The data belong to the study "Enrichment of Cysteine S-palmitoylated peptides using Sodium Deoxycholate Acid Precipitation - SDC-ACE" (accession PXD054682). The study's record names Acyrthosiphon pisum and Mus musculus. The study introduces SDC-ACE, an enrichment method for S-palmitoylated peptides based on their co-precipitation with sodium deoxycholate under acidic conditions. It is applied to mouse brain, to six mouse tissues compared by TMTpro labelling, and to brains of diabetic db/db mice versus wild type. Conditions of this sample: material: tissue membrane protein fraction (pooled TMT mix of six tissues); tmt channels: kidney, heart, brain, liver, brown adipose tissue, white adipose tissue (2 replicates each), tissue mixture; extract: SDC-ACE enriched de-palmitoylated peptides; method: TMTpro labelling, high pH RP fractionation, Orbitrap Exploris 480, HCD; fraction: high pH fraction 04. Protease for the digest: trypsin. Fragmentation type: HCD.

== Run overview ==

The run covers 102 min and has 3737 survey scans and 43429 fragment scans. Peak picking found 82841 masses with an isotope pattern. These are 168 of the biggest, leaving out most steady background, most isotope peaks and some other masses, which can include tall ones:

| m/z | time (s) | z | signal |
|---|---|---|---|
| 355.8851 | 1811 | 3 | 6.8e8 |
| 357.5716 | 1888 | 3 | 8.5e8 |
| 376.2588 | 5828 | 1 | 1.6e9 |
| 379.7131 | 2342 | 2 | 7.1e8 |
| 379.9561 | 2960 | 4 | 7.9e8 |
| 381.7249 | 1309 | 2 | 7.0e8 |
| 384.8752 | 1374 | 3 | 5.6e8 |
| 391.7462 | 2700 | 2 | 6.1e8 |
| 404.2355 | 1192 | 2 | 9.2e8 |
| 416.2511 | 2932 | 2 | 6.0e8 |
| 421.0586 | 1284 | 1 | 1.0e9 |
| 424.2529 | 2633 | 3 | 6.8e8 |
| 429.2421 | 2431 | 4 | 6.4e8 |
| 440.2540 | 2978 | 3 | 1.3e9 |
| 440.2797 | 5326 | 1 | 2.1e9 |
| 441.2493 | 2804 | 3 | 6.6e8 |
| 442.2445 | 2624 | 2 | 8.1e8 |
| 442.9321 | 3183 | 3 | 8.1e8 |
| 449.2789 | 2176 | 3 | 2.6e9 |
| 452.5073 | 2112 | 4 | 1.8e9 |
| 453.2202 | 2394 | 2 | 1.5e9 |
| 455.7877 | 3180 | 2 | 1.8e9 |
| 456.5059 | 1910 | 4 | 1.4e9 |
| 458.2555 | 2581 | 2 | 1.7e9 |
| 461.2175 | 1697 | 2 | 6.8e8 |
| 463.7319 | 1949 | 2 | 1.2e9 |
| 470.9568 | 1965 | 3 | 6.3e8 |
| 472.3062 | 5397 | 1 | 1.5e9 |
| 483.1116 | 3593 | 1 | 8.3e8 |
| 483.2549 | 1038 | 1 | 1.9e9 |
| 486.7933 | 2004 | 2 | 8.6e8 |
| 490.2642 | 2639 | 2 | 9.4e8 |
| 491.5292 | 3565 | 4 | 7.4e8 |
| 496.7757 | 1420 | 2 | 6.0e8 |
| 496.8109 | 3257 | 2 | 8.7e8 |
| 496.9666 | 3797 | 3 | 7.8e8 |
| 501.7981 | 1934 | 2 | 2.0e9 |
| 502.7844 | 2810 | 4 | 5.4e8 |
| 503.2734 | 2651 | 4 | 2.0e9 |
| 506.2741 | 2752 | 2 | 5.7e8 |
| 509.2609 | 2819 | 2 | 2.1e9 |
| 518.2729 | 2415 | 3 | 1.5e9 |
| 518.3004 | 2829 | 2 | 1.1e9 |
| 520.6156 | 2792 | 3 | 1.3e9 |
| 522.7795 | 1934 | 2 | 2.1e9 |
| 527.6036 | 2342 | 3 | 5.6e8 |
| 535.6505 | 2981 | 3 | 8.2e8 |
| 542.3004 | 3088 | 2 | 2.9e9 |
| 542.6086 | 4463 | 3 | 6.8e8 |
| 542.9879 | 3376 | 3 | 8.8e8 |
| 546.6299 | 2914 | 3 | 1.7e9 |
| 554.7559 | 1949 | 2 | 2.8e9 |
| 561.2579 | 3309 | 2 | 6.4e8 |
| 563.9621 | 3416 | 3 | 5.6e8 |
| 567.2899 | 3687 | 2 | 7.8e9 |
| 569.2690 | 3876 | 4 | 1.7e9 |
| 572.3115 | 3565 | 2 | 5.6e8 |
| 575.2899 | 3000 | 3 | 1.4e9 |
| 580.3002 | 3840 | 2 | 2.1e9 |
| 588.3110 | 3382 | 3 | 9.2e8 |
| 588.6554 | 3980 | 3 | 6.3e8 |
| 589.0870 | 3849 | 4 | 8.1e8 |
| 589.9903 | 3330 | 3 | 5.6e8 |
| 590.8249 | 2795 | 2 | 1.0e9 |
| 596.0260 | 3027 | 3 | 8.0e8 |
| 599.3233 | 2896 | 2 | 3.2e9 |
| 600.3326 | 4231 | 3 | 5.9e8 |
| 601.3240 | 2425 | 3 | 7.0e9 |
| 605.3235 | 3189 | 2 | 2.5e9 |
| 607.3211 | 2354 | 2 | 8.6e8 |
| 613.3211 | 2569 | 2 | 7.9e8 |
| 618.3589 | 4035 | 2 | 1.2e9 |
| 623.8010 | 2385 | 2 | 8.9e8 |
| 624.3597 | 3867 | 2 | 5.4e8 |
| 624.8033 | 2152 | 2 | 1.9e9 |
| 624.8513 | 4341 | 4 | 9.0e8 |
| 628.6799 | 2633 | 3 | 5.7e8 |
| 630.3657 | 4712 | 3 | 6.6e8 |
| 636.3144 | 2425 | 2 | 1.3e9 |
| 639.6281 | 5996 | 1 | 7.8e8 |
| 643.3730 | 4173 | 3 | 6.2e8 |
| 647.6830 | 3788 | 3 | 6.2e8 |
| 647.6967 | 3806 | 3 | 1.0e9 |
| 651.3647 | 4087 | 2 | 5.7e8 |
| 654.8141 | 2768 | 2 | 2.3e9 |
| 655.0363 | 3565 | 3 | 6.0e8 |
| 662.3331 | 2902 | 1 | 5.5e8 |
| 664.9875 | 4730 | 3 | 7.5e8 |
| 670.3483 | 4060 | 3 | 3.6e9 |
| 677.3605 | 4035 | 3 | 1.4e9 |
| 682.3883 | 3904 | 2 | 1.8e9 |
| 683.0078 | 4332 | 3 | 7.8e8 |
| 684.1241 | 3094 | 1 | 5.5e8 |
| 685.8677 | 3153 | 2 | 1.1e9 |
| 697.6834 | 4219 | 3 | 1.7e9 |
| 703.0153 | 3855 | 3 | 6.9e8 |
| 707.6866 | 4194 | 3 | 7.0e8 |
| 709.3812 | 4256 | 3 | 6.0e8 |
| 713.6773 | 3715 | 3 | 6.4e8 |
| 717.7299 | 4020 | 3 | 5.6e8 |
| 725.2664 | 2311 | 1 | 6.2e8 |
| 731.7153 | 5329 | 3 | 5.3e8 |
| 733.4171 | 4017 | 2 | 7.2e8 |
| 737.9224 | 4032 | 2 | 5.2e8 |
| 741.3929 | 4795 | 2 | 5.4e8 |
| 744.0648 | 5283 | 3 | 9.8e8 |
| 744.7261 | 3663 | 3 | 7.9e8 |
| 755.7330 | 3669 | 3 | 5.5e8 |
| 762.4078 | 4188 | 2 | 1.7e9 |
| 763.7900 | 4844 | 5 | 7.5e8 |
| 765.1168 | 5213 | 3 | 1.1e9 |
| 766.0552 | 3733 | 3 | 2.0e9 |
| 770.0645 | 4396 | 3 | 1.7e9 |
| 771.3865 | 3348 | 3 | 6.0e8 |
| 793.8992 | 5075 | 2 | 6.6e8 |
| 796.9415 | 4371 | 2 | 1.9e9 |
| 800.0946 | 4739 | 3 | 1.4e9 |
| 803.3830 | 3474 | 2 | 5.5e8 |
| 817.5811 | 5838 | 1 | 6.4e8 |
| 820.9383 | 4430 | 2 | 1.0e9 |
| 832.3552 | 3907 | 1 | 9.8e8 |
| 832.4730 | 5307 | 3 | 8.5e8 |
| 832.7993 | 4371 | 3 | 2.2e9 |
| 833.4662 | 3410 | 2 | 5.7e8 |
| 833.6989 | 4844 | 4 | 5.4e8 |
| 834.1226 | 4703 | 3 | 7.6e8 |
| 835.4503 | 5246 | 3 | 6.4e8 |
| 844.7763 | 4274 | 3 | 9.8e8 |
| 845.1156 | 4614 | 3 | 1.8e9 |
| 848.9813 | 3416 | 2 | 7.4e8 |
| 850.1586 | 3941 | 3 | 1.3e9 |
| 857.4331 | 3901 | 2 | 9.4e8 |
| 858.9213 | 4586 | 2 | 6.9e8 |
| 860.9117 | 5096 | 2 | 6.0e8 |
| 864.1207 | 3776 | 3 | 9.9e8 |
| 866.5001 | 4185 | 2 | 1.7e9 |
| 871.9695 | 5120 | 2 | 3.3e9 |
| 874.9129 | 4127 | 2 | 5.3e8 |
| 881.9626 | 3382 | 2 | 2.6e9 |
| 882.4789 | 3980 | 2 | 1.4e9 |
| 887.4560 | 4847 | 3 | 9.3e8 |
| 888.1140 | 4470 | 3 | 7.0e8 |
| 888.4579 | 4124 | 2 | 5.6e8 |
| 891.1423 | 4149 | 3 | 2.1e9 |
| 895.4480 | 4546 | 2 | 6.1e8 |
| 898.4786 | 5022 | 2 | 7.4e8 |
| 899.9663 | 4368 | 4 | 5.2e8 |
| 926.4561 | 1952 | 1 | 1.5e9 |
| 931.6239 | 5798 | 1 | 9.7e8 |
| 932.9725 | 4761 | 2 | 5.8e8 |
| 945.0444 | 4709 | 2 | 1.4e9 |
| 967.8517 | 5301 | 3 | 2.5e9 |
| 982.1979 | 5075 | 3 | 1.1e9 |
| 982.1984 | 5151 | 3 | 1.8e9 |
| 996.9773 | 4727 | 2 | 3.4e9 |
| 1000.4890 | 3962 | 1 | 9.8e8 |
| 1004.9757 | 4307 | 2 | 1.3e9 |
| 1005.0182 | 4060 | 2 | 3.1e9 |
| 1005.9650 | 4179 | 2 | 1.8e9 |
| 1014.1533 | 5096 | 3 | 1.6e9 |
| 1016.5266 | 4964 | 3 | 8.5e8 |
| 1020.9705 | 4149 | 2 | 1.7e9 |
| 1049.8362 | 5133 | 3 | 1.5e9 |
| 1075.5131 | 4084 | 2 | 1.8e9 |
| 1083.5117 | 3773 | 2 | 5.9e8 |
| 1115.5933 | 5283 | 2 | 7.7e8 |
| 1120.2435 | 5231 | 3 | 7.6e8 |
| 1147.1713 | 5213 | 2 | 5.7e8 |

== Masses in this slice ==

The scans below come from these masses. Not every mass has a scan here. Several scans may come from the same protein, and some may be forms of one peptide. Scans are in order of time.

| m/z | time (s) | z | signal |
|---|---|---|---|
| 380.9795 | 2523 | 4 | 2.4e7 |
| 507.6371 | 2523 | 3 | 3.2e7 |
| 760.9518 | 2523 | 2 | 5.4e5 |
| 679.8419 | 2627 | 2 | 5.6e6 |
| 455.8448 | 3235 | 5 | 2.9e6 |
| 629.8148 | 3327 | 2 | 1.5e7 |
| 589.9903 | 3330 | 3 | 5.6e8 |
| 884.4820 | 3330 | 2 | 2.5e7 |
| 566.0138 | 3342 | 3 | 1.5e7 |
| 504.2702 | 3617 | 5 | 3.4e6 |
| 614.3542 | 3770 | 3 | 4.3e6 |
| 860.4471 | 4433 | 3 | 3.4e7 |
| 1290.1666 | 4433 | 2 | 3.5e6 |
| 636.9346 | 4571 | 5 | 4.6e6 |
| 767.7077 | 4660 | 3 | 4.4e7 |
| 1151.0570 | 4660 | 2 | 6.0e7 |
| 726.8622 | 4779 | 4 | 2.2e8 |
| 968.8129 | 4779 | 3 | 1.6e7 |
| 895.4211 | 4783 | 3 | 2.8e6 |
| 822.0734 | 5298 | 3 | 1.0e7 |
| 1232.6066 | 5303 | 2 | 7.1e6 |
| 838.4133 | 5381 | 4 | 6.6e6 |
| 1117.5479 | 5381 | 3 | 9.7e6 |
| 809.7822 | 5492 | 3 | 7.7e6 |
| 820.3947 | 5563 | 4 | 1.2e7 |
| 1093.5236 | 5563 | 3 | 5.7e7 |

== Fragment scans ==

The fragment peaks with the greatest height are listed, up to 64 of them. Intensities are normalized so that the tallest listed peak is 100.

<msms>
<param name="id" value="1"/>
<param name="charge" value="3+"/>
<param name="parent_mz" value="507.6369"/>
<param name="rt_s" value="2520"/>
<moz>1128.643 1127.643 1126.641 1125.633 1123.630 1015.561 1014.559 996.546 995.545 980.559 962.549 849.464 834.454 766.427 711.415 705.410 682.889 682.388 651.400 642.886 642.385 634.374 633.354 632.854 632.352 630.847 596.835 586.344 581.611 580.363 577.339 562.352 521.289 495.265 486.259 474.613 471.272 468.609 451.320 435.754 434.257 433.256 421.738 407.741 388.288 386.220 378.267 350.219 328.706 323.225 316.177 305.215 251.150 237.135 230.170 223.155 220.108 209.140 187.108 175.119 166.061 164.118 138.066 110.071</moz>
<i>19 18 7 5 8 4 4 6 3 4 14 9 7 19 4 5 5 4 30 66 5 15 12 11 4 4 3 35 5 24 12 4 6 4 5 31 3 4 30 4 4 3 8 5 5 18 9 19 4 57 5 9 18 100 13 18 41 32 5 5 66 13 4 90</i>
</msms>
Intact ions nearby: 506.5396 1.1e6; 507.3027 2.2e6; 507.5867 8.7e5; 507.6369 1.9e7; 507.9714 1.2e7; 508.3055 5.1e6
Ion assignments: Imm-H 110.071 | intact tag 305.215 | b5²⁺ 435.754 | y1 451.320 | b6²⁺ 471.272 | y2-H2O 562.352 | y2 580.363 | y3-NH3 634.374 | y3 651.400 | y4 766.427 | y5-H2O 849.464 | y6-H2O 962.549 | y6 980.559
Peptide: [+304.2071]-VHLTDAEK[+304.2071], 0.99

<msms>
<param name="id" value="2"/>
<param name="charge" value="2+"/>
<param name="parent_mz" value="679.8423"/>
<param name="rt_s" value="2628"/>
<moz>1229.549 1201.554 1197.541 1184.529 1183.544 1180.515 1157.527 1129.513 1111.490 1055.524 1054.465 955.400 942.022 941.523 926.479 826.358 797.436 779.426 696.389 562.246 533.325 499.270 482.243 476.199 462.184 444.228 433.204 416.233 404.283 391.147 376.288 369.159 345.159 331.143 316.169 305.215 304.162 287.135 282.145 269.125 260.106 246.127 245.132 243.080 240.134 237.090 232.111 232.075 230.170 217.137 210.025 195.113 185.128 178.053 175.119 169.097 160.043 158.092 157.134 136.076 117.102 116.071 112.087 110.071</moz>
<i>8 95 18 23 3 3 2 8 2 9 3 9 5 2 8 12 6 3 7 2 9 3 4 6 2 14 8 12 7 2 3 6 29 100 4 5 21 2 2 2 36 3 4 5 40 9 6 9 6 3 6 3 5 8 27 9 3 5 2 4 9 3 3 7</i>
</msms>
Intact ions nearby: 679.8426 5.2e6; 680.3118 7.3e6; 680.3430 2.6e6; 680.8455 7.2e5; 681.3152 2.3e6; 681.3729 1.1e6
Ion assignments: Imm-R-NH3 112.087 | Imm-Y 136.076 | y1-NH3 158.092 | y1 175.119 | y2-NH3 287.135 | y2 304.162 | intact tag 305.215 | a1 376.288 | b1 404.283 | y3 433.204 | b2 533.325 | y4 562.246 | b3 696.389 | b4-H2O 779.426 | b4 797.436 | y6 826.358 | b5 926.479 | y7 955.400 | b6 1055.524
Peptide: [+304.2071]-VEYTEEER, 0.99

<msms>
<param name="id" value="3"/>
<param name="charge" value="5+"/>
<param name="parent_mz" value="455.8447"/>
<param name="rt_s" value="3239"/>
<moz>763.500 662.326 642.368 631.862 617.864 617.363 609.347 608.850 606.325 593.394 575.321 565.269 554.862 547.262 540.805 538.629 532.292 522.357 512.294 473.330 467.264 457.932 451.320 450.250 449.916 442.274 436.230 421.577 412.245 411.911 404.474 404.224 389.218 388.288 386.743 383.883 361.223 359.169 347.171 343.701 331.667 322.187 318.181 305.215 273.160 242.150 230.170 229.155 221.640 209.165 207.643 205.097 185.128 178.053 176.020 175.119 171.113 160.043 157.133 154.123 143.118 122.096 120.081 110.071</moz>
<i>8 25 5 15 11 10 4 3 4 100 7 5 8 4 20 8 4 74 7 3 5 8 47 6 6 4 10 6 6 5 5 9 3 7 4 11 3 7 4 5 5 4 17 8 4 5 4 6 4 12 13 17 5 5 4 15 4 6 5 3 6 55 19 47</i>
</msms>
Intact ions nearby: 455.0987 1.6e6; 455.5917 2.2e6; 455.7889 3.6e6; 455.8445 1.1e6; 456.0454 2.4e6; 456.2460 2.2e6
Ion assignments: Imm-H 110.071 | Imm-F 120.081 | y1 175.119 | b1²⁺ 221.640 | intact tag 305.215 | y2 322.187 | y5²⁺ 331.667 | b3²⁺ 359.169 | b4³⁺ 383.883 | b5³⁺ 421.577 | y3 436.230 | b1 442.274 | b6³⁺ 467.264 | b8³⁺ 538.629 | y4-H2O 547.262 | y4 565.269 | b4²⁺ 575.321 | b5²⁺ 631.862 | y5 662.326
Peptide: [+304.2071]-HC[+57.0215]DK[+304.2071]LHVDPENFR, 0.99

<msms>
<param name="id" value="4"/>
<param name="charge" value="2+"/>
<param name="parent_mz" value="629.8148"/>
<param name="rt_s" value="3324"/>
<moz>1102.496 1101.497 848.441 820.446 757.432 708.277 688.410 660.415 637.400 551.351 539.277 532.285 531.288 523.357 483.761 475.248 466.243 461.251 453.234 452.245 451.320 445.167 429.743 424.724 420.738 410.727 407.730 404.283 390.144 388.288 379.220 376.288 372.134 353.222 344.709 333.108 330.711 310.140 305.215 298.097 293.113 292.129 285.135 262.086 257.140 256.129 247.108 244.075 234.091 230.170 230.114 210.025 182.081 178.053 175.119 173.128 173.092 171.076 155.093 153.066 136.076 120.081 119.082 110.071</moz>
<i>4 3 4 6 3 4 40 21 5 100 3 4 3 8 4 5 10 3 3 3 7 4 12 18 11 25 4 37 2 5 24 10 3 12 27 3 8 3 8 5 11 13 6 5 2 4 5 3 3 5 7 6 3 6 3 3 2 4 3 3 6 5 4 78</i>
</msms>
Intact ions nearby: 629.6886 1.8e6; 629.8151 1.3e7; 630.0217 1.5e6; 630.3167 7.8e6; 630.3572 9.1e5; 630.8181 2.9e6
Ion assignments: Imm-H 110.071 | Imm-F 120.081 | Imm-Y 136.076 | y1 182.081 | TQ internal 230.114 | C[+57.0215]T-CO internal 234.091 | C[+57.0215]T-H2O internal 244.075 | FH-CO internal 257.140 | C[+57.0215]T internal 262.086 | FH internal 285.135 | y2-H2O 292.129 | y2-NH3 293.113 | HC[+57.0215] internal 298.097 | intact tag 305.215 | y2 310.140 | C[+57.0215]TQ-H2O internal 372.134 | a1 376.288 | C[+57.0215]TQ internal 390.144 | b1 404.283 | b4²⁺ 424.724 | FHC[+57.0215] internal 445.167 | b5-H2O²⁺ 466.243 | b5²⁺ 475.248 | a2 523.357 | b6²⁺ 539.277 | b2 551.351 | a3 660.415 | b3 688.410 | y5 708.277 | a4 820.446 | b4 848.441
Peptide: [+304.2071]-VFHC[+57.0215]TQY, 0.95

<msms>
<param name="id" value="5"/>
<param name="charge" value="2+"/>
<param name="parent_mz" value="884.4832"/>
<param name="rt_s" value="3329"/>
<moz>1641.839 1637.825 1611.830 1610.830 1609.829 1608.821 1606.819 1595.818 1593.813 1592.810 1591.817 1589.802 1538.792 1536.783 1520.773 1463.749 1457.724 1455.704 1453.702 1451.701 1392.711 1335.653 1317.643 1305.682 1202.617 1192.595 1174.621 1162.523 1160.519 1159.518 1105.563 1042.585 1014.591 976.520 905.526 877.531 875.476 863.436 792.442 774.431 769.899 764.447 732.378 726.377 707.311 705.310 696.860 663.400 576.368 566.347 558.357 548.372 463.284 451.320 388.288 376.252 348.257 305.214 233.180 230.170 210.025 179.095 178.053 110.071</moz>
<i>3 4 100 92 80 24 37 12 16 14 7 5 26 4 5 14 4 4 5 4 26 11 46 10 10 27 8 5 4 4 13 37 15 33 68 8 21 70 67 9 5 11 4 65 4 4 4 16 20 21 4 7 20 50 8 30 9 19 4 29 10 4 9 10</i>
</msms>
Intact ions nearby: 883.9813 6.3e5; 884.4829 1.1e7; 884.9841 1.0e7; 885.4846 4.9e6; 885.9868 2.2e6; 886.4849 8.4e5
Ion assignments: Imm-H 110.071 | intact tag 305.214 | a1 348.257 | b1 376.252 | y1 451.320 | b2 463.284 | a3 548.372 | b3-H2O 558.357 | y2 566.347 | b3 576.368 | b4 663.400 | y9²⁺ 696.860 | y3 726.377 | a5 764.447 | b5-H2O 774.431 | b5 792.442 | y4 863.436 | prec-H2O²⁺ 875.476 | a6 877.531 | b6 905.526 | y5 976.520 | a7 1014.591 | b7 1042.585 | y6 1105.563 | a8 1174.621 | y7 1192.595 | b8 1202.617 | y8 1305.682 | b9 1317.643 | y9 1392.711
Peptide: [+304.2071]-ASLSELHC[+57.0215]DK[+304.2071], 0.99

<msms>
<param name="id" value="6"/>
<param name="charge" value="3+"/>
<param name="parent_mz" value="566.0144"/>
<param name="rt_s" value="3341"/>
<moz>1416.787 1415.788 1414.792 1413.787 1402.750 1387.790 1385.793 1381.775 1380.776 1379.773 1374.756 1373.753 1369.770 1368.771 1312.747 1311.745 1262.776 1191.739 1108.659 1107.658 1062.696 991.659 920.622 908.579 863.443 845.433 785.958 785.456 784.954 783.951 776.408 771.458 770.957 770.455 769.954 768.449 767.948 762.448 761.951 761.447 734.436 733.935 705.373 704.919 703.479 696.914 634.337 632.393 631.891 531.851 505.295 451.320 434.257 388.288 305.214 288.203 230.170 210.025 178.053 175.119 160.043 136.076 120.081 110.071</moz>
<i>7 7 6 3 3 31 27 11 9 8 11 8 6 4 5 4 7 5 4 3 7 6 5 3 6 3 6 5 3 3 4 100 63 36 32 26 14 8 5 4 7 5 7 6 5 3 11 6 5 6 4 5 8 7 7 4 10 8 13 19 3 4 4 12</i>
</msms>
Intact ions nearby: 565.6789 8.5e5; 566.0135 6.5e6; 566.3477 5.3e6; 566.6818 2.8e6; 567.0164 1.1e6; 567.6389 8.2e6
Ion assignments: y1 175.119 | y2 288.203 | intact tag 305.214 | b1 434.257 | b2 505.295 | y7²⁺ 531.851 | y9²⁺ 631.891 | y9²⁺ iso1 632.393 | b3 634.337 | y3-NH3 703.479 | b8²⁺ 704.919 | b4 705.373 | b5 776.408 | b6-H2O 845.433 | b6 863.443 | y5 920.622 | y6 991.659 | y7 1062.696 | y8 1191.739 | y9 1262.776
Peptide: [+304.2071]-EAEAASIK[+304.2071]IR, 0.99

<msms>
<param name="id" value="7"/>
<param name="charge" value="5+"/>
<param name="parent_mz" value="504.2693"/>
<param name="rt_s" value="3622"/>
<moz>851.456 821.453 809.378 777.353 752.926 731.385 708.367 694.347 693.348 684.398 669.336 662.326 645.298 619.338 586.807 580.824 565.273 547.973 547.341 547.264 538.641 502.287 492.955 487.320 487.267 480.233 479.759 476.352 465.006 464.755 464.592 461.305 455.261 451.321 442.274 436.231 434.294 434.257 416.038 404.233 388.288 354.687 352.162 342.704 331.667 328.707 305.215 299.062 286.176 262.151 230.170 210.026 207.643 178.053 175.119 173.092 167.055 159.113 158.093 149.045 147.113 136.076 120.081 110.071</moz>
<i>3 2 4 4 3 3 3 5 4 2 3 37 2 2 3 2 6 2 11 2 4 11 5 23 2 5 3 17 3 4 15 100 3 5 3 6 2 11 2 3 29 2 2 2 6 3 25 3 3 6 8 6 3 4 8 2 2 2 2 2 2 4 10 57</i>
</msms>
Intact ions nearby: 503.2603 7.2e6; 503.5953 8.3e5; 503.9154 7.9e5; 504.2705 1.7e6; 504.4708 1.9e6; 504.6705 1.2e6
Relative to scan 3, the neutral mass is about 242.12 Da heavier. Recurring here: scan 3's y1, y3, y4, y5 and y5²⁺. Shifted by that mass, divided by the ion's charge: that scan's b1 to 684.398 (b3 here), b1²⁺ to 342.704 (b3²⁺ here), b3²⁺ to 480.233 (b5²⁺ here), b4³⁺ to 464.592 (b6³⁺ here), b5²⁺ to 752.926 (b7²⁺ here).
Ion assignments: Imm-H 110.071 | Imm-F 120.081 | y1-NH3 158.093 | y1 175.119 | intact tag 305.215 | y5²⁺ 331.667 | b3²⁺ 342.704 | HVD internal 352.162 | b1 434.257 | y3 436.231 | b6³⁺ 464.592 | b5²⁺ 480.233 | b7³⁺ 502.287 | y4-H2O 547.264 | b2 547.341 | b8³⁺ 547.973 | y4 565.273 | b10³⁺ 619.338 | y5-NH3 645.298 | y5 662.326 | b3 684.398 | C[+57.0215]DK[+304.2071] internal 708.367 | b7²⁺ 752.926 | y6 777.353 | b8²⁺ 821.453
Peptide: [+304.2071]-ELHC[+57.0215]DK[+304.2071]LHVDPENFR, 0.99

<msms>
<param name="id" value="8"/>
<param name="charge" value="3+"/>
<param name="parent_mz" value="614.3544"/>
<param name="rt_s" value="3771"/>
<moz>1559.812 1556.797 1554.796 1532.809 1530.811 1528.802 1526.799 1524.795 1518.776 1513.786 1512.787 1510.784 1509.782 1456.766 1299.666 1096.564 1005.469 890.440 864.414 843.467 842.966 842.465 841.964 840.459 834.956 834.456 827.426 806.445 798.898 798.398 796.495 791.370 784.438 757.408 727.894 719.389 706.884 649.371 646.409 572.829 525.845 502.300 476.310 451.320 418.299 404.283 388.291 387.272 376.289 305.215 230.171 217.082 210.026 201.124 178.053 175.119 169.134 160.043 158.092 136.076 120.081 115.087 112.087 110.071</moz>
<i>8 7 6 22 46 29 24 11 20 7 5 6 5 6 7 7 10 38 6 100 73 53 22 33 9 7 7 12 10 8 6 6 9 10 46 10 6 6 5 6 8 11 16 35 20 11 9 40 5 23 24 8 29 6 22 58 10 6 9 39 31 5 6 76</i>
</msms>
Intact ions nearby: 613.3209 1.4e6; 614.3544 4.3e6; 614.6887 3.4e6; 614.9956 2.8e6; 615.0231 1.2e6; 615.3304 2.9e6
Ion assignments: Imm-R-NH3 112.087 | y1-NH3 158.092 | y1 175.119 | intact tag 305.215 | a1 376.289 | y3 387.272 | b1 404.283 | b3²⁺ 476.310 | y4 502.300 | b4²⁺ 525.845 | y9²⁺ 719.389 | b7²⁺ 727.894 | b8²⁺ 784.438 | y6 791.370 | y7 890.440 | y8 1005.469
Peptide: [+304.2071]-VK[+304.2071]DVC[+57.0215]EDLVR, 0.99

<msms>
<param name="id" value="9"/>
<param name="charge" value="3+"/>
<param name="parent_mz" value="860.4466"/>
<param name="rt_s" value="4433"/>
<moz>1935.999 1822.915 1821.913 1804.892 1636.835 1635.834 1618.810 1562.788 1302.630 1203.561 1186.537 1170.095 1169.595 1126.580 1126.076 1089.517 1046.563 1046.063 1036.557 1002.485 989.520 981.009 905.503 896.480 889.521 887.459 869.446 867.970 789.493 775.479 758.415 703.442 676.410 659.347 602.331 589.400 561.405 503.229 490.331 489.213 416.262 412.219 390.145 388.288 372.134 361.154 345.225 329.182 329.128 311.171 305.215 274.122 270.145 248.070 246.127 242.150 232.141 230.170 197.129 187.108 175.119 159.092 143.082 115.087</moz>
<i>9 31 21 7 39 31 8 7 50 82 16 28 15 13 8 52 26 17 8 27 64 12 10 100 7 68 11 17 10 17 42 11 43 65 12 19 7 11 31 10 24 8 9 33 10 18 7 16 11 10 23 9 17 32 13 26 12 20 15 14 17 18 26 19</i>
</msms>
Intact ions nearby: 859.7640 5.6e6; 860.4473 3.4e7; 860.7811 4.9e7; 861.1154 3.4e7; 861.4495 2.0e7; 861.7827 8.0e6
Ion assignments: a2 115.087 | b2 143.082 | Imm-W 159.092 | y1 175.119 | VS internal 187.108 | y2 232.141 | b3 242.150 | C[+57.0215]L-CO internal 246.127 | SC[+57.0215] internal 248.070 | C[+57.0215]L internal 274.122 | intact tag 305.215 | b4-H2O 311.171 | b4 329.182 | y3 345.225 | SC[+57.0215]L internal 361.154 | y4 416.262 | b5 489.213 | GK[+304.2071] internal 490.331 | GK[+304.2071]V internal 589.400 | y6 602.331 | y7 659.347 | WGK[+304.2071] internal 676.410 | GK[+304.2071]VN internal 703.442 | y8 758.415 | WGK[+304.2071]V internal 775.479 | LWGK[+304.2071] internal 789.493 | y14²⁺ 867.970 | y9-H2O 869.446 | y9 887.459 | y15²⁺ 896.480 | y10 1002.485 | y17²⁺ 1046.063 | y17²⁺ iso1 1046.563 | y11 1089.517 | y18²⁺ 1126.076 | y18²⁺ iso1 1126.580 | y19²⁺ 1169.595 | y19²⁺ iso1 1170.095 | y12-NH3 1186.537 | y12 1203.561 | y13 1302.630 | b14-NH3 1804.892 | b14 1821.913 | b14 iso1 1822.915
Peptide: AAVSC[+57.0215]LWGK[+304.2071]VNSDEVGGEALGR, 0.99

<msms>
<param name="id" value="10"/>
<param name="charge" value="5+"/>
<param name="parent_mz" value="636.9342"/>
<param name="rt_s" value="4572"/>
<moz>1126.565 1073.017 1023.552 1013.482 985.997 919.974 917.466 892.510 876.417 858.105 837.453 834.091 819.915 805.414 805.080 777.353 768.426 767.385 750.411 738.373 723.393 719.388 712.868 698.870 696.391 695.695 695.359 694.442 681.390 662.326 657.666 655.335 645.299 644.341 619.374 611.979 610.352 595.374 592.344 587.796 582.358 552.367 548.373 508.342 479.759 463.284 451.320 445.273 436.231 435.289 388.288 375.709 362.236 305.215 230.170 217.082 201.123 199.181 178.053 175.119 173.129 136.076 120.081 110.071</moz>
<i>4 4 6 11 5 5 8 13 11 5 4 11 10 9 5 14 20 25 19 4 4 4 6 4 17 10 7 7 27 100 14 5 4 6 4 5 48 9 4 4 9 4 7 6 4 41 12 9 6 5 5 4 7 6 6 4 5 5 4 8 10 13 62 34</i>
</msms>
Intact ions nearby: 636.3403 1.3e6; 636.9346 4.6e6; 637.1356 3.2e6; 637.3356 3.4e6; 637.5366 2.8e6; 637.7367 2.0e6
Compared with scan 7, this peptide measures about 663.32 Da heavier. The peaks in common include scan 7's y1, y3, y5 and y6. Moved by the same mass, divided by the ion's charge: scan 7's b7³⁺ to 723.393 (b14³⁺ here).
Ion assignments: Imm-H 110.071 | Imm-F 120.081 | SL-CO internal 173.129 | y1 175.119 | SL internal 201.123 | SE internal 217.082 | intact tag 305.215 | b1 362.236 | a2 435.289 | y3 436.231 | b2-H2O 445.273 | b2 463.284 | a3 582.358 | b3-H2O 592.344 | b3 610.352 | y12³⁺ 611.979 | y5-NH3 645.299 | y13³⁺ 657.666 | y5 662.326 | b4 681.390 | y14³⁺ 695.359 | y14³⁺ iso1 695.695 | b14³⁺ 723.393 | y15³⁺ 738.373 | b5-H2O 750.411 | y16³⁺ 767.385 | b5 768.426 | y6 777.353 | y17³⁺ 805.080 | y17³⁺ iso1 805.414 | y18³⁺ 834.091 | y11²⁺ 837.453 | y7 876.417 | y12²⁺ 917.466 | y13²⁺ 985.997 | y8 1013.482 | y9 1126.565
Peptide: [+304.2071]-GTFASLSELHC[+57.0215]DK[+304.2071]LHVDPENFR, 0.99

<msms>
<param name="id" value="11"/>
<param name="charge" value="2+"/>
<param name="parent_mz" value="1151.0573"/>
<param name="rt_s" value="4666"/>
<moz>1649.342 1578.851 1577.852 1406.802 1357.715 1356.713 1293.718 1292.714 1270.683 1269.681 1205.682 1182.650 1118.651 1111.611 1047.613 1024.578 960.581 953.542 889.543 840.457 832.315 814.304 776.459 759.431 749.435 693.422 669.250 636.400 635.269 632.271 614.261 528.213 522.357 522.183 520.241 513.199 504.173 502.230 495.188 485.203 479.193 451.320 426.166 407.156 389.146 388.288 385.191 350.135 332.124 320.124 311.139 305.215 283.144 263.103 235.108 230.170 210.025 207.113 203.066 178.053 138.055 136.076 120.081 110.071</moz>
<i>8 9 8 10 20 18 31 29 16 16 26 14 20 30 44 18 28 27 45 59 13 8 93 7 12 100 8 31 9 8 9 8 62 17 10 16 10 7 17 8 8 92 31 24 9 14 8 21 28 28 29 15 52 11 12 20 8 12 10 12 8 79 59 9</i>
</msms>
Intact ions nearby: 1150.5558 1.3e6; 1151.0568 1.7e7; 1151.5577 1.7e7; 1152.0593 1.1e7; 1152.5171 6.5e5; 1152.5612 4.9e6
Ion assignments: Imm-F 120.081 | Imm-Y 136.076 | DS internal 203.066 | SF-CO internal 207.113 | SF internal 235.108 | FD internal 263.103 | a2 283.144 | intact tag 305.215 | b2 311.139 | FGD internal 320.124 | FDS-H2O internal 332.124 | FDS internal 350.135 | DSFG internal 407.156 | b3 426.166 | y1 451.320 | a4 485.203 | b4-H2O 495.188 | b4 513.199 | y2 522.357 | y3 636.400 | y4 693.422 | y5-CH4SO 776.459 | b7-H2O 814.304 | b7 832.315 | y5 840.457 | y6-CH4SO 889.543 | y6 953.542 | y7-CH4SO 960.581 | y7 1024.578 | y8-CH4SO 1047.613 | y8 1111.611 | y9-CH4SO 1118.651 | y9 1182.650 | y10-CH4SO 1205.682 | y10 1269.681 | y10 iso1 1270.683 | y11-CH4SO 1292.714 | y11-CH4SO iso1 1293.718 | y11 1356.713 | y11 iso1 1357.715 | y14-CH4SO 1577.852 | y14-CH4SO iso1 1578.851
Peptide: YFDSFGDLSSASAIM[+15.9949]GNAK[+304.2071], 0.99

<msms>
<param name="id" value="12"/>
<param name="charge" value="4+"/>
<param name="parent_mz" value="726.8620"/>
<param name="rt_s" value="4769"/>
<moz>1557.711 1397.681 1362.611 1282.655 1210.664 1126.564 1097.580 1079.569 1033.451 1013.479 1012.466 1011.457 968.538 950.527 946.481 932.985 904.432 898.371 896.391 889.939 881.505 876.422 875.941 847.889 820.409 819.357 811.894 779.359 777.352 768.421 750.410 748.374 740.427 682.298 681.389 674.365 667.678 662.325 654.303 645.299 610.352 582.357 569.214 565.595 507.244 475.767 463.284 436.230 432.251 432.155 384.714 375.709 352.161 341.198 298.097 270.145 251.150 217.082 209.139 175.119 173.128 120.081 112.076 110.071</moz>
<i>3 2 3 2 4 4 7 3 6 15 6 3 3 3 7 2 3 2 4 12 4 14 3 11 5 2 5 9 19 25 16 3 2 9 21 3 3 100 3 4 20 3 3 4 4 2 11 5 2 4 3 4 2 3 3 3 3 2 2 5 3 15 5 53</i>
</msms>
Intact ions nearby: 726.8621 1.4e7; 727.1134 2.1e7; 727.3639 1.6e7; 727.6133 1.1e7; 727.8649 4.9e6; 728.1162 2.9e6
Ion assignments: Imm-H 110.071 | Imm-F 120.081 | y1 175.119 | SE internal 217.082 | LH internal 251.150 | HC[+57.0215] internal 298.097 | HVD internal 352.161 | y3 436.230 | b2 463.284 | y8²⁺ 507.244 | y13³⁺ 565.595 | a3 582.357 | b3 610.352 | y5-NH3 645.299 | y5 662.325 | b10²⁺ 674.365 | b4 681.389 | a5 740.427 | b17³⁺ 748.374 | b5-H2O 750.410 | b5 768.421 | y6 777.352 | y12²⁺ 779.359 | b12²⁺ 811.894 | y13²⁺ 847.889 | y7 876.422 | b6 881.505 | b13²⁺ 889.939 | y14²⁺ 904.432 | b14²⁺ 946.481 | b7-H2O 950.527 | b7 968.538 | y16²⁺ 1012.466 | y8 1013.479 | b8-H2O 1079.569 | b8 1097.580 | y9 1126.564 | b9 1210.664 | y10 1282.655 | y11 1397.681 | y12 1557.711
Peptide: [+304.2071]-GTFASLSELHC[+57.0215]DRLHVDPENFR, 0.90

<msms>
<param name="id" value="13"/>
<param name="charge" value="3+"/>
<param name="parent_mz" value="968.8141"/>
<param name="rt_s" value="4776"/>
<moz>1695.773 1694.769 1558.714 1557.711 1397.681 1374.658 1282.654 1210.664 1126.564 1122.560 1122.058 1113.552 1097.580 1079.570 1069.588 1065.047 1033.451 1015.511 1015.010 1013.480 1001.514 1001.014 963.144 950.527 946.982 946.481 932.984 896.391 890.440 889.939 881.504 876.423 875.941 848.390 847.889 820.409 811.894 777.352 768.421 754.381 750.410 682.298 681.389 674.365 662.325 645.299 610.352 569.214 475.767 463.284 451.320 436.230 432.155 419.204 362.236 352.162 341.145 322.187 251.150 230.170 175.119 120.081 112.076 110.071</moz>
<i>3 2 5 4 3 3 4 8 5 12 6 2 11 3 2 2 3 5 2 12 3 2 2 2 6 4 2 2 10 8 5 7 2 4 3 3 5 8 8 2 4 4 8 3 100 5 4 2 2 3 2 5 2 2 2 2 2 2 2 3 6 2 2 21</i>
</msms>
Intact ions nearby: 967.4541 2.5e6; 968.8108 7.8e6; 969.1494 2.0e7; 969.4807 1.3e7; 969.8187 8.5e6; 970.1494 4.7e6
The same neutral mass as scan 12, in a different charge state and at about the same time. Shared peaks include scan 12's y6, y7, y8, y9, y10, y11, y12 and y13²⁺.
Ion assignments: Imm-H 110.071 | Imm-F 120.081 | y1 175.119 | LH internal 251.150 | y2 322.187 | PEN internal 341.145 | HVD internal 352.162 | b1 362.236 | y3-NH3 419.204 | y3 436.230 | b2 463.284 | b3 610.352 | y5-NH3 645.299 | y5 662.325 | b10²⁺ 674.365 | b4 681.389 | b5-H2O 750.410 | b11²⁺ 754.381 | b5 768.421 | y6 777.352 | b12²⁺ 811.894 | y13²⁺ 847.889 | y13²⁺ iso1 848.390 | y7 876.423 | b6 881.504 | b13²⁺ 889.939 | b13²⁺ iso1 890.440 | b14²⁺ 946.481 | b14²⁺ iso1 946.982 | b7-H2O 950.527 | prec-NH3³⁺ 963.144 | y8 1013.480 | b15²⁺ 1015.010 | b15²⁺ iso1 1015.511 | a8 1069.588 | b8-H2O 1079.570 | b8 1097.580 | b17-NH3²⁺ 1113.552 | b17²⁺ 1122.058 | b17²⁺ iso1 1122.560 | y9 1126.564 | b9 1210.664 | y10 1282.654 | y11 1397.681 | y12 1557.711 | y12 iso1 1558.714 | y13 1694.769 | y13 iso1 1695.773
Peptide: [+304.2071]-GTFASLSELHC[+57.0215]DRLHVDPENFR, 0.90

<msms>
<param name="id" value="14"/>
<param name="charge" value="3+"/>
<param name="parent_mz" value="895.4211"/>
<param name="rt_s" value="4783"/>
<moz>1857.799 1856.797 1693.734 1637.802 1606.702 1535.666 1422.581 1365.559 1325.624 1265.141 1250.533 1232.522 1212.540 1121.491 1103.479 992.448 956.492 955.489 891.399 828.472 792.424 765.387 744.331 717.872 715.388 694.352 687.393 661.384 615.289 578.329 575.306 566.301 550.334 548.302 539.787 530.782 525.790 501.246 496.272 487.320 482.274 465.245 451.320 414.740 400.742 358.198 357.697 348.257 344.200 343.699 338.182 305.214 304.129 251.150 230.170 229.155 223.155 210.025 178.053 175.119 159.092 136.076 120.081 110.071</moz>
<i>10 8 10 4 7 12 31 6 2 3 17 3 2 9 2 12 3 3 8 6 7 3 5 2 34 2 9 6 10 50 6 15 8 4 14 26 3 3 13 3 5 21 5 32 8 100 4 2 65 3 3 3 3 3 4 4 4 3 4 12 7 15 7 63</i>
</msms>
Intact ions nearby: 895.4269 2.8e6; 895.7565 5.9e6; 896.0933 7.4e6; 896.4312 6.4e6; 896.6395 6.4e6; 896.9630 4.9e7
Ion assignments: Imm-H 110.071 | Imm-F 120.081 | Imm-Y 136.076 | y1 175.119 | LH-CO internal 223.155 | LH internal 251.150 | intact tag 305.214 | y2 338.182 | b3²⁺ 358.198 | b4²⁺ 414.740 | b1 465.245 | b5²⁺ 496.272 | y3 501.246 | b6-H2O²⁺ 530.782 | b6²⁺ 539.787 | a2 550.334 | b7-H2O²⁺ 566.301 | b7²⁺ 575.306 | b2 578.329 | y4 615.289 | a3 687.393 | b3 715.388 | b10²⁺ 717.872 | y5 744.331 | b4 828.472 | y6 891.399 | y7 992.448 | y8-H2O 1103.479 | y8 1121.491 | y9-H2O 1232.522 | y9 1250.533 | y10 1365.559 | y11 1422.581 | y12 1535.666 | y13 1606.702 | y14 1693.734 | y15 1856.797 | y15 iso1 1857.799
Peptide: [+304.2071]-C[+57.0215]LHIYSALGDEETFENYYR, 0.90

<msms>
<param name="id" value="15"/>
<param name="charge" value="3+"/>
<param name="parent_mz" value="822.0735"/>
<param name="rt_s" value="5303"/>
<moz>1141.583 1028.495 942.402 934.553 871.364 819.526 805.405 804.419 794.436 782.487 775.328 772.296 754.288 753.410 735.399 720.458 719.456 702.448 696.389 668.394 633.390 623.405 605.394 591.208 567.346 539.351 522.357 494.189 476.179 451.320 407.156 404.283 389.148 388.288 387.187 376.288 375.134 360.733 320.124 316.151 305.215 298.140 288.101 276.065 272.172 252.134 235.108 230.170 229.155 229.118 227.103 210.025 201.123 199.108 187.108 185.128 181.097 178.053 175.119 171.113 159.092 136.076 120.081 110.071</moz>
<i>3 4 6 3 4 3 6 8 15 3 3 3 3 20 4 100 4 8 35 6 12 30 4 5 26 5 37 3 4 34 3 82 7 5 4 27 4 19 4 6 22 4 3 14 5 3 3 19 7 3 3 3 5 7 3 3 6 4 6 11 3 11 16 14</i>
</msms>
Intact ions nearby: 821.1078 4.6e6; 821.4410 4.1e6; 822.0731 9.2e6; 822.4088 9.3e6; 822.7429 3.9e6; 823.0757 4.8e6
Ion assignments: Imm-F 120.081 | b3-H2O 288.101 | LSD-H2O internal 298.140 | intact tag 305.215 | LSD internal 316.151 | FGD internal 320.124 | y4²⁺ 360.733 | C[+57.0215]DV internal 375.134 | ALSD internal 387.187 | DIC[+57.0215] internal 389.148 | SFGD internal 407.156 | y1 451.320 | SDIC[+57.0215] internal 476.179 | y2 522.357 | y3-H2O 605.394 | y3 623.405 | y4-H2O 702.448 | y4 720.458 | b7-H2O 754.288 | b7 772.296 | y5 819.526 | b8 871.364 | y6 934.553 | b9 942.402
Peptide: MSSFGDFVALSDIC[+57.0215]DVPTAK[+304.2071], 0.90

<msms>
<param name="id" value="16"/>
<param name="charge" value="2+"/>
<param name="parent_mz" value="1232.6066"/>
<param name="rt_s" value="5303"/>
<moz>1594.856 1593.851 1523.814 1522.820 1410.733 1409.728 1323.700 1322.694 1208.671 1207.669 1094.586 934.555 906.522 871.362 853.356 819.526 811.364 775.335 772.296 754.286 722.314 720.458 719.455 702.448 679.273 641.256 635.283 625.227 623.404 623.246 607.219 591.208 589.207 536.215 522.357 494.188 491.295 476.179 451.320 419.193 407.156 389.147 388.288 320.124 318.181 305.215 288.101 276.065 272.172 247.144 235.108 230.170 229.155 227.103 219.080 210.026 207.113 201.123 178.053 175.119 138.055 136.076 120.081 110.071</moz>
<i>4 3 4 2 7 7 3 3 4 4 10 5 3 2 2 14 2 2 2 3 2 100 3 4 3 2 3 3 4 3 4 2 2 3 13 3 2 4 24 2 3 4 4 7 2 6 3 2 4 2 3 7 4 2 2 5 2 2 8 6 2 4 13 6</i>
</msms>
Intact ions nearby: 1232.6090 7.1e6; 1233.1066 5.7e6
Same neutral mass as scan 15, at another charge and at about the same time. Recurring here: scan 15's b7, b8, y1, y2, y3, y4, y5 and y6.
Ion assignments: Imm-F 120.081 | LS internal 201.123 | SF-CO internal 207.113 | b2 219.080 | SF internal 235.108 | FV internal 247.144 | C[+57.0215]D internal 276.065 | b3-H2O 288.101 | intact tag 305.215 | FVA internal 318.181 | FGD internal 320.124 | DIC[+57.0215] internal 389.147 | SFGD internal 407.156 | GDFV internal 419.193 | y1 451.320 | SDIC[+57.0215] internal 476.179 | y2 522.357 | b6-H2O 607.219 | y3 623.404 | b6 625.227 | y4-H2O 702.448 | y4 720.458 | b7-H2O 754.286 | b7 772.296 | y5 819.526 | b8-H2O 853.356 | b8 871.362 | y6 934.555 | y7 1094.586 | y8 1207.669 | y8 iso1 1208.671 | y9 1322.694 | y9 iso1 1323.700 | y10 1409.728 | y10 iso1 1410.733 | y11 1522.820 | y11 iso1 1523.814 | y12 1593.851 | y12 iso1 1594.856
Peptide: MSSFGDFVALSDIC[+57.0215]DVPTAK[+304.2071], 0.99

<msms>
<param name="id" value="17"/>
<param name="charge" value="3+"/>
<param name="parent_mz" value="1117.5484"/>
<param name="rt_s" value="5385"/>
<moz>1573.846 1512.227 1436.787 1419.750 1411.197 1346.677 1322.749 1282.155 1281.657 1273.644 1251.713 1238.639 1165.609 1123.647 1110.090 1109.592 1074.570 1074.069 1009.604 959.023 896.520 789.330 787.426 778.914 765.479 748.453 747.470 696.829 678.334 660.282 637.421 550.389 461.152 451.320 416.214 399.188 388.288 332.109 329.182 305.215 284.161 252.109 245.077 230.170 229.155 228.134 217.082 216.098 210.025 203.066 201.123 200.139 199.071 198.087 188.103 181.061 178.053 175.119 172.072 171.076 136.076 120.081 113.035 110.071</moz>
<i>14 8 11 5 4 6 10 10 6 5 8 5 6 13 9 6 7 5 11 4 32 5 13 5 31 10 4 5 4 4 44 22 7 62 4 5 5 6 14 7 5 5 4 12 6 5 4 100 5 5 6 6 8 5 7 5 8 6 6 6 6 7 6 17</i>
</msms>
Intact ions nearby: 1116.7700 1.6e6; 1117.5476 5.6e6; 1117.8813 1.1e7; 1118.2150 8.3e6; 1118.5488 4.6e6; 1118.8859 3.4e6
Ion assignments: Imm-H 110.071 | a2 188.103 | b2-H2O 198.087 | b2-NH3 199.071 | NI-CO internal 200.139 | IS internal 201.123 | SD internal 203.066 | b2 216.098 | ES internal 217.082 | NI internal 228.134 | DE internal 245.077 | HN internal 252.109 | intact tag 305.215 | b3 329.182 | SDE internal 332.109 | b4-NH3 399.188 | b4 416.214 | y1 451.320 | SDEE internal 461.152 | y2 550.389 | y3 637.421 | b6 660.282 | y4-H2O 747.470 | y4-NH3 748.453 | y4 765.479 | y11-NH3²⁺ 778.914 | y11²⁺ 787.426 | b7 789.330 | y5 896.520 | y14²⁺ 959.023 | y6 1009.604 | y16²⁺ 1074.069 | y16²⁺ iso1 1074.570 | y17²⁺ 1109.592 | y17²⁺ iso1 1110.090 | y7 1123.647 | y8 1251.713 | y20²⁺ 1281.657 | y20²⁺ iso1 1282.155 | y9 1322.749 | y10-NH3 1419.750 | y10 1436.787 | y11 1573.846
Peptide: TNISDEESEQATEMLVHNAQNLMQSVK[+304.2071], 0.99

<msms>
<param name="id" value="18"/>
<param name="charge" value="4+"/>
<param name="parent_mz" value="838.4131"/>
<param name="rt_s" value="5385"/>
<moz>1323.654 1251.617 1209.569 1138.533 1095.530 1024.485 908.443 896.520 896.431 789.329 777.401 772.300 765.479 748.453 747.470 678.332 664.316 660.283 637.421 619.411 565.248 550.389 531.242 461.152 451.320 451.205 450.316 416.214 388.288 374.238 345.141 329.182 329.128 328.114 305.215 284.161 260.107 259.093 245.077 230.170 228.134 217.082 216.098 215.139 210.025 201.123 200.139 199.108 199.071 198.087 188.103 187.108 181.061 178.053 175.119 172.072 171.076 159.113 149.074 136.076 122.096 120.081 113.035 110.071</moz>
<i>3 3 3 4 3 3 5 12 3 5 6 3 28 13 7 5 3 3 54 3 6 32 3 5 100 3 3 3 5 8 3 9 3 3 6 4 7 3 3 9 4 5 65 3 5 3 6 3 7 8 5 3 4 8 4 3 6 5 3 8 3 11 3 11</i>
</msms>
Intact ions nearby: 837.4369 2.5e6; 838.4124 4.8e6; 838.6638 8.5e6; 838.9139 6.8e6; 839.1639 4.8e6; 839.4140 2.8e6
Same neutral mass as scan 17, at another charge and at about the same time. The peaks in common include scan 17's b4, b6, b7, y1, y2, y3, y4 and y5.
Ion assignments: Imm-H 110.071 | SV-CO internal 159.113 | SV internal 187.108 | a2 188.103 | b2-H2O 198.087 | b2-NH3 199.071 | NI-CO internal 200.139 | IS internal 201.123 | b2 216.098 | ES internal 217.082 | NI internal 228.134 | DE internal 245.077 | EE internal 259.093 | MQ internal 260.107 | intact tag 305.215 | b3 329.182 | SEQ internal 345.141 | y4-H2O²⁺ 374.238 | b4 416.214 | HNAQ internal 451.205 | y1 451.320 | SDEE internal 461.152 | b5 531.242 | y2 550.389 | y3-H2O 619.411 | y3 637.421 | b6 660.283 | y4-H2O 747.470 | y4-NH3 748.453 | y4 765.479 | b7-NH3 772.300 | b7 789.329 | y5 896.520
Peptide: TNISDEESEQATEMLVHNAQNLMQSVK[+304.2071], 0.90

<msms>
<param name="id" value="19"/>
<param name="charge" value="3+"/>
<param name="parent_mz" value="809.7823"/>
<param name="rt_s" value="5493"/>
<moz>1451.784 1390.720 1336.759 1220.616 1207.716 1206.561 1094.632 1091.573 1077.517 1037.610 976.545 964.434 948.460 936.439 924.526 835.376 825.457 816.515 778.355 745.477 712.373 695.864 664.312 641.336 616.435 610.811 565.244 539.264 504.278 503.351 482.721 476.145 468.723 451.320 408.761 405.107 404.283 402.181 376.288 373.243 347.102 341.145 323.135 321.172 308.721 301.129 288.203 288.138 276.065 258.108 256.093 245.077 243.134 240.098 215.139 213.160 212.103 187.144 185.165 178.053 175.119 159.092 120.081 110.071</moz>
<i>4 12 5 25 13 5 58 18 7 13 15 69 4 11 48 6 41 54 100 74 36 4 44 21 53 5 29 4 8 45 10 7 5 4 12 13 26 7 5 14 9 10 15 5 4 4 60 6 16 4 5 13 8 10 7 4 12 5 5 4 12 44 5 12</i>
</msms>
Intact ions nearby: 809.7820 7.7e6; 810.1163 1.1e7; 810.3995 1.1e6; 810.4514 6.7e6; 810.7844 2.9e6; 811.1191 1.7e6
Ion assignments: Imm-H 110.071 | y1 175.119 | VI-CO internal 185.165 | VI internal 213.160 | IE-CO internal 215.139 | IE internal 243.134 | DE internal 245.077 | C[+57.0215]D internal 276.065 | y2 288.203 | y5²⁺ 321.172 | AC[+57.0215]D internal 347.102 | a1 376.288 | b1 404.283 | C[+57.0215]DE internal 405.107 | EAC[+57.0215]D internal 476.145 | b2 503.351 | y4 504.278 | b3 616.435 | y5 641.336 | y6 712.373 | b4 745.477 | b5 816.515 | y7 825.457 | y8 924.526 | b6 976.545 | y9 1037.610 | b7 1091.573 | y10 1094.632 | y11 1207.716 | b8 1220.616 | y12 1336.759 | b10 1390.720 | y13 1451.784
Peptide: [+304.2071]-VVIEAC[+57.0215]DELGIVLAHTDLR, 0.99

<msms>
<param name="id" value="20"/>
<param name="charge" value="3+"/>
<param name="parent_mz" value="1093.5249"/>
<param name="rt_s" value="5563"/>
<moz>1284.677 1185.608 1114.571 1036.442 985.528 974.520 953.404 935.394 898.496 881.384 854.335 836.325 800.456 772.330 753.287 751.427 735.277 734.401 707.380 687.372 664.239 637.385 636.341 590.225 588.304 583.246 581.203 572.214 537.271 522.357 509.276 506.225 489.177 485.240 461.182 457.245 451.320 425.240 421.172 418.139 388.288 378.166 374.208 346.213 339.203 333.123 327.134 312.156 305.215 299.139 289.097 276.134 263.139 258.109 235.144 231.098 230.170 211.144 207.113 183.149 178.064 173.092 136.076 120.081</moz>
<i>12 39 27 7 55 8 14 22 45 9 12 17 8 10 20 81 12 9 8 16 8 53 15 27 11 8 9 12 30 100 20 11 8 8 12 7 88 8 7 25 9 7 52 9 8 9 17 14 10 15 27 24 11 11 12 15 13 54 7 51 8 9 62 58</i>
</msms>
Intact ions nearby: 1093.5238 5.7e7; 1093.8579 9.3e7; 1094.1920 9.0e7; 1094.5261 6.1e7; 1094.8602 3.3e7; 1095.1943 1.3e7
Ion assignments: Imm-F 120.081 | Imm-Y 136.076 | b2 173.092 | PL-CO internal 183.149 | PL internal 211.144 | TE internal 231.098 | YV-CO internal 235.144 | QE internal 258.109 | YV internal 263.139 | FQ internal 276.134 | C[+57.0215]Q internal 289.097 | YY-CO internal 299.139 | intact tag 305.215 | YY internal 327.134 | b3 333.123 | QPL internal 339.203 | PLY internal 374.208 | TEF internal 378.166 | C[+57.0215]QE internal 418.139 | QEY internal 421.172 | y1 451.320 | b4 461.182 | AC[+57.0215]QE internal 489.177 | TEFQ internal 506.225 | y2 522.357 | PLYY internal 537.271 | b5-H2O 572.214 | C[+57.0215]QEY internal 581.203 | b5 590.225 | PLYYV internal 636.341 | y3 637.385 | PLYYVA internal 707.380 | y4-NH3 734.401 | b6-H2O 735.277 | y4 751.427 | b6 753.287 | b7-H2O 836.325 | b7 854.335 | y5 898.496 | b8-H2O 935.394 | b8 953.404 | y6 985.528 | b9-H2O 1036.442 | y7 1114.571 | y8 1185.608 | y9 1284.677
Peptide: TAC[+57.0215]QEYTVTEFQPLYYVAESFNDAK[+304.2071], 0.99

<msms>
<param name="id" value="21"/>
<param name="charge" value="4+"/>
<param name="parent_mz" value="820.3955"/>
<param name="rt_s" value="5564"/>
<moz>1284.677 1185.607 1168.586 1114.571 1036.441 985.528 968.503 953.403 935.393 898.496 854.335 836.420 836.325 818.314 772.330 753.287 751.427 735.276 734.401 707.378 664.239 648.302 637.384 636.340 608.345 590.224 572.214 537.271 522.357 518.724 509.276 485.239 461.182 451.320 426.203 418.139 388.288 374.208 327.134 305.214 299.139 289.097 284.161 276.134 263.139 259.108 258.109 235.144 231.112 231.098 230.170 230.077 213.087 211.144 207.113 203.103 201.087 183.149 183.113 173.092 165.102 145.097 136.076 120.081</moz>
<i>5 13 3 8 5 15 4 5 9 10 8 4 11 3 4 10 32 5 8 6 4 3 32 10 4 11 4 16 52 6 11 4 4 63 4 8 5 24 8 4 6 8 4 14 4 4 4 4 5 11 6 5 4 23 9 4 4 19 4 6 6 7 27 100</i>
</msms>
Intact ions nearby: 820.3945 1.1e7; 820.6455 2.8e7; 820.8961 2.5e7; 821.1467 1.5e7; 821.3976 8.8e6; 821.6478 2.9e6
Same neutral mass as scan 20, at another charge and at about the same time. Shared peaks include scan 20's y2, y3, y4, y5, y6, y7, y8 and y9.
Ion assignments: Imm-F 120.081 | Imm-Y 136.076 | a2 145.097 | b2 173.092 | PL-CO internal 183.149 | AE internal 201.087 | TE-CO internal 203.103 | PL internal 211.144 | TE-H2O internal 213.087 | ND internal 230.077 | TE internal 231.098 | YV-CO internal 235.144 | QE internal 258.109 | YV internal 263.139 | FQ internal 276.134 | C[+57.0215]Q internal 289.097 | YY-CO internal 299.139 | intact tag 305.214 | YY internal 327.134 | PLY internal 374.208 | C[+57.0215]QE internal 418.139 | YYV internal 426.203 | y1 451.320 | b4 461.182 | y2 522.357 | PLYY internal 537.271 | b5-H2O 572.214 | b5 590.224 | PLYYV internal 636.340 | y3 637.384 | PLYYVA internal 707.378 | y4-NH3 734.401 | b6-H2O 735.276 | y4 751.427 | b6 753.287 | b7-H2O 836.325 | b7 854.335 | y5 898.496 | b8-H2O 935.393 | b8 953.403 | y6-NH3 968.503 | y6 985.528 | b9-H2O 1036.441 | y7 1114.571 | y8-NH3 1168.586 | y8 1185.607 | y9 1284.677
Peptide: TAC[+57.0215]QEYTVTEFQPLYYVAESFNDAK[+304.2071], 0.99

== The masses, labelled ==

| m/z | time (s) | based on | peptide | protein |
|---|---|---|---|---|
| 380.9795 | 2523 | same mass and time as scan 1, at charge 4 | [+304.2071]-VHLTDAEK[+304.2071] | Hbb-b1 (or a close relative) |
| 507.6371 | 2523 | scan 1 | [+304.2071]-VHLTDAEK[+304.2071] | Hbb-b1 (or a close relative) |
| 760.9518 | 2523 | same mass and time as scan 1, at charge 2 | [+304.2071]-VHLTDAEK[+304.2071] | Hbb-b1 (or a close relative) |
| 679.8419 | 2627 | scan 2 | [+304.2071]-VEYTEEER | Pah |
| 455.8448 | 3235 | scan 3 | [+304.2071]-HC[+57.0215]DK[+304.2071]LHVDPENFR | Hbb-b1 (or a close relative) |
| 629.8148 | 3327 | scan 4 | [+304.2071]-VFHC[+57.0215]TQY | Pah (or a close relative) |
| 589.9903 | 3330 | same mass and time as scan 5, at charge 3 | [+304.2071]-ASLSELHC[+57.0215]DK[+304.2071] | Hbb-b1 (or a close relative) |
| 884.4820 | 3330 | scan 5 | [+304.2071]-ASLSELHC[+57.0215]DK[+304.2071] | Hbb-b1 (or a close relative) |
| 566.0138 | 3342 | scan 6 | [+304.2071]-EAEAASIK[+304.2071]IR | Vcl |
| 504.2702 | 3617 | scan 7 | [+304.2071]-ELHC[+57.0215]DK[+304.2071]LHVDPENFR | Hbb-b1 (or a close relative) |
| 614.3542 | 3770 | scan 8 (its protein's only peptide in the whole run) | [+304.2071]-VK[+304.2071]DVC[+57.0215]EDLVR | Polr3b (rests on one peptide) |
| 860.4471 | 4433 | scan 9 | AAVSC[+57.0215]LWGK[+304.2071]VNSDEVGGEALGR | Hbb-b1 (or a close relative) |
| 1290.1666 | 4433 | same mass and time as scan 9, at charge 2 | AAVSC[+57.0215]LWGK[+304.2071]VNSDEVGGEALGR | Hbb-b1 (or a close relative) |
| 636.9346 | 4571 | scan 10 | [+304.2071]-GTFASLSELHC[+57.0215]DK[+304.2071]LHVDPENFR | Hbb-b1 (or a close relative) |
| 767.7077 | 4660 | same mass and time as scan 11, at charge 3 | YFDSFGDLSSASAIM[+15.9949]GNAK[+304.2071] | Hbb-b1 (or a close relative) |
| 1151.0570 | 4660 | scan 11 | YFDSFGDLSSASAIM[+15.9949]GNAK[+304.2071] | Hbb-b1 (or a close relative) |
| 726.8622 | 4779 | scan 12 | [+304.2071]-GTFASLSELHC[+57.0215]DRLHVDPENFR | a variant or close relative of Hbb-b1 |
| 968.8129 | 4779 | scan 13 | [+304.2071]-GTFASLSELHC[+57.0215]DRLHVDPENFR | a variant or close relative of Hbb-b1 |
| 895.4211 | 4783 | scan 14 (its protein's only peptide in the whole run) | [+304.2071]-C[+57.0215]LHIYSALGDEETFENYYR | Exoc6 (rests on one peptide) |
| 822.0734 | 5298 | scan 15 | MSSFGDFVALSDIC[+57.0215]DVPTAK[+304.2071] | Atic |
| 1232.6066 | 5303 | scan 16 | MSSFGDFVALSDIC[+57.0215]DVPTAK[+304.2071] | Atic |
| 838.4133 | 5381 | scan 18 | TNISDEESEQATEMLVHNAQNLMQSVK[+304.2071] | Vcl |
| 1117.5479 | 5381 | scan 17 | TNISDEESEQATEMLVHNAQNLMQSVK[+304.2071] | Vcl |
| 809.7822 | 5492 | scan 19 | [+304.2071]-VVIEAC[+57.0215]DELGIVLAHTDLR | Atic |
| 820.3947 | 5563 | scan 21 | TAC[+57.0215]QEYTVTEFQPLYYVAESFNDAK[+304.2071] | Pah |
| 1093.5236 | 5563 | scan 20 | TAC[+57.0215]QEYTVTEFQPLYYVAESFNDAK[+304.2071] | Pah |

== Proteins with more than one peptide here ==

- Scans 1, 3, 5, 7, 9, 10, 11, 12 and 13: 8 peptides of Hemoglobin subunit beta-1 (Hbb-b1, P02088) or of its close relatives.
- Scans 2, 4, 20 and 21: 3 peptides of Phenylalanine-4-hydroxylase (Pah, P16331). These scans cover residues 177-184, 262-268 and 372-396 of its 453 residues. 1 of the peptides could also come from a close relative.
- Scans 6, 17 and 18: 2 peptides of Vinculin (Vcl, Q64727). These scans cover residues 1009-1035 and 1040-1049 of its 1066 residues.
- Scans 15, 16 and 19: 2 peptides of Bifunctional purine biosynthesis protein ATIC (Atic, Q9CWJ9). These scans cover residues 312-331 and 570-588 of its 592 residues.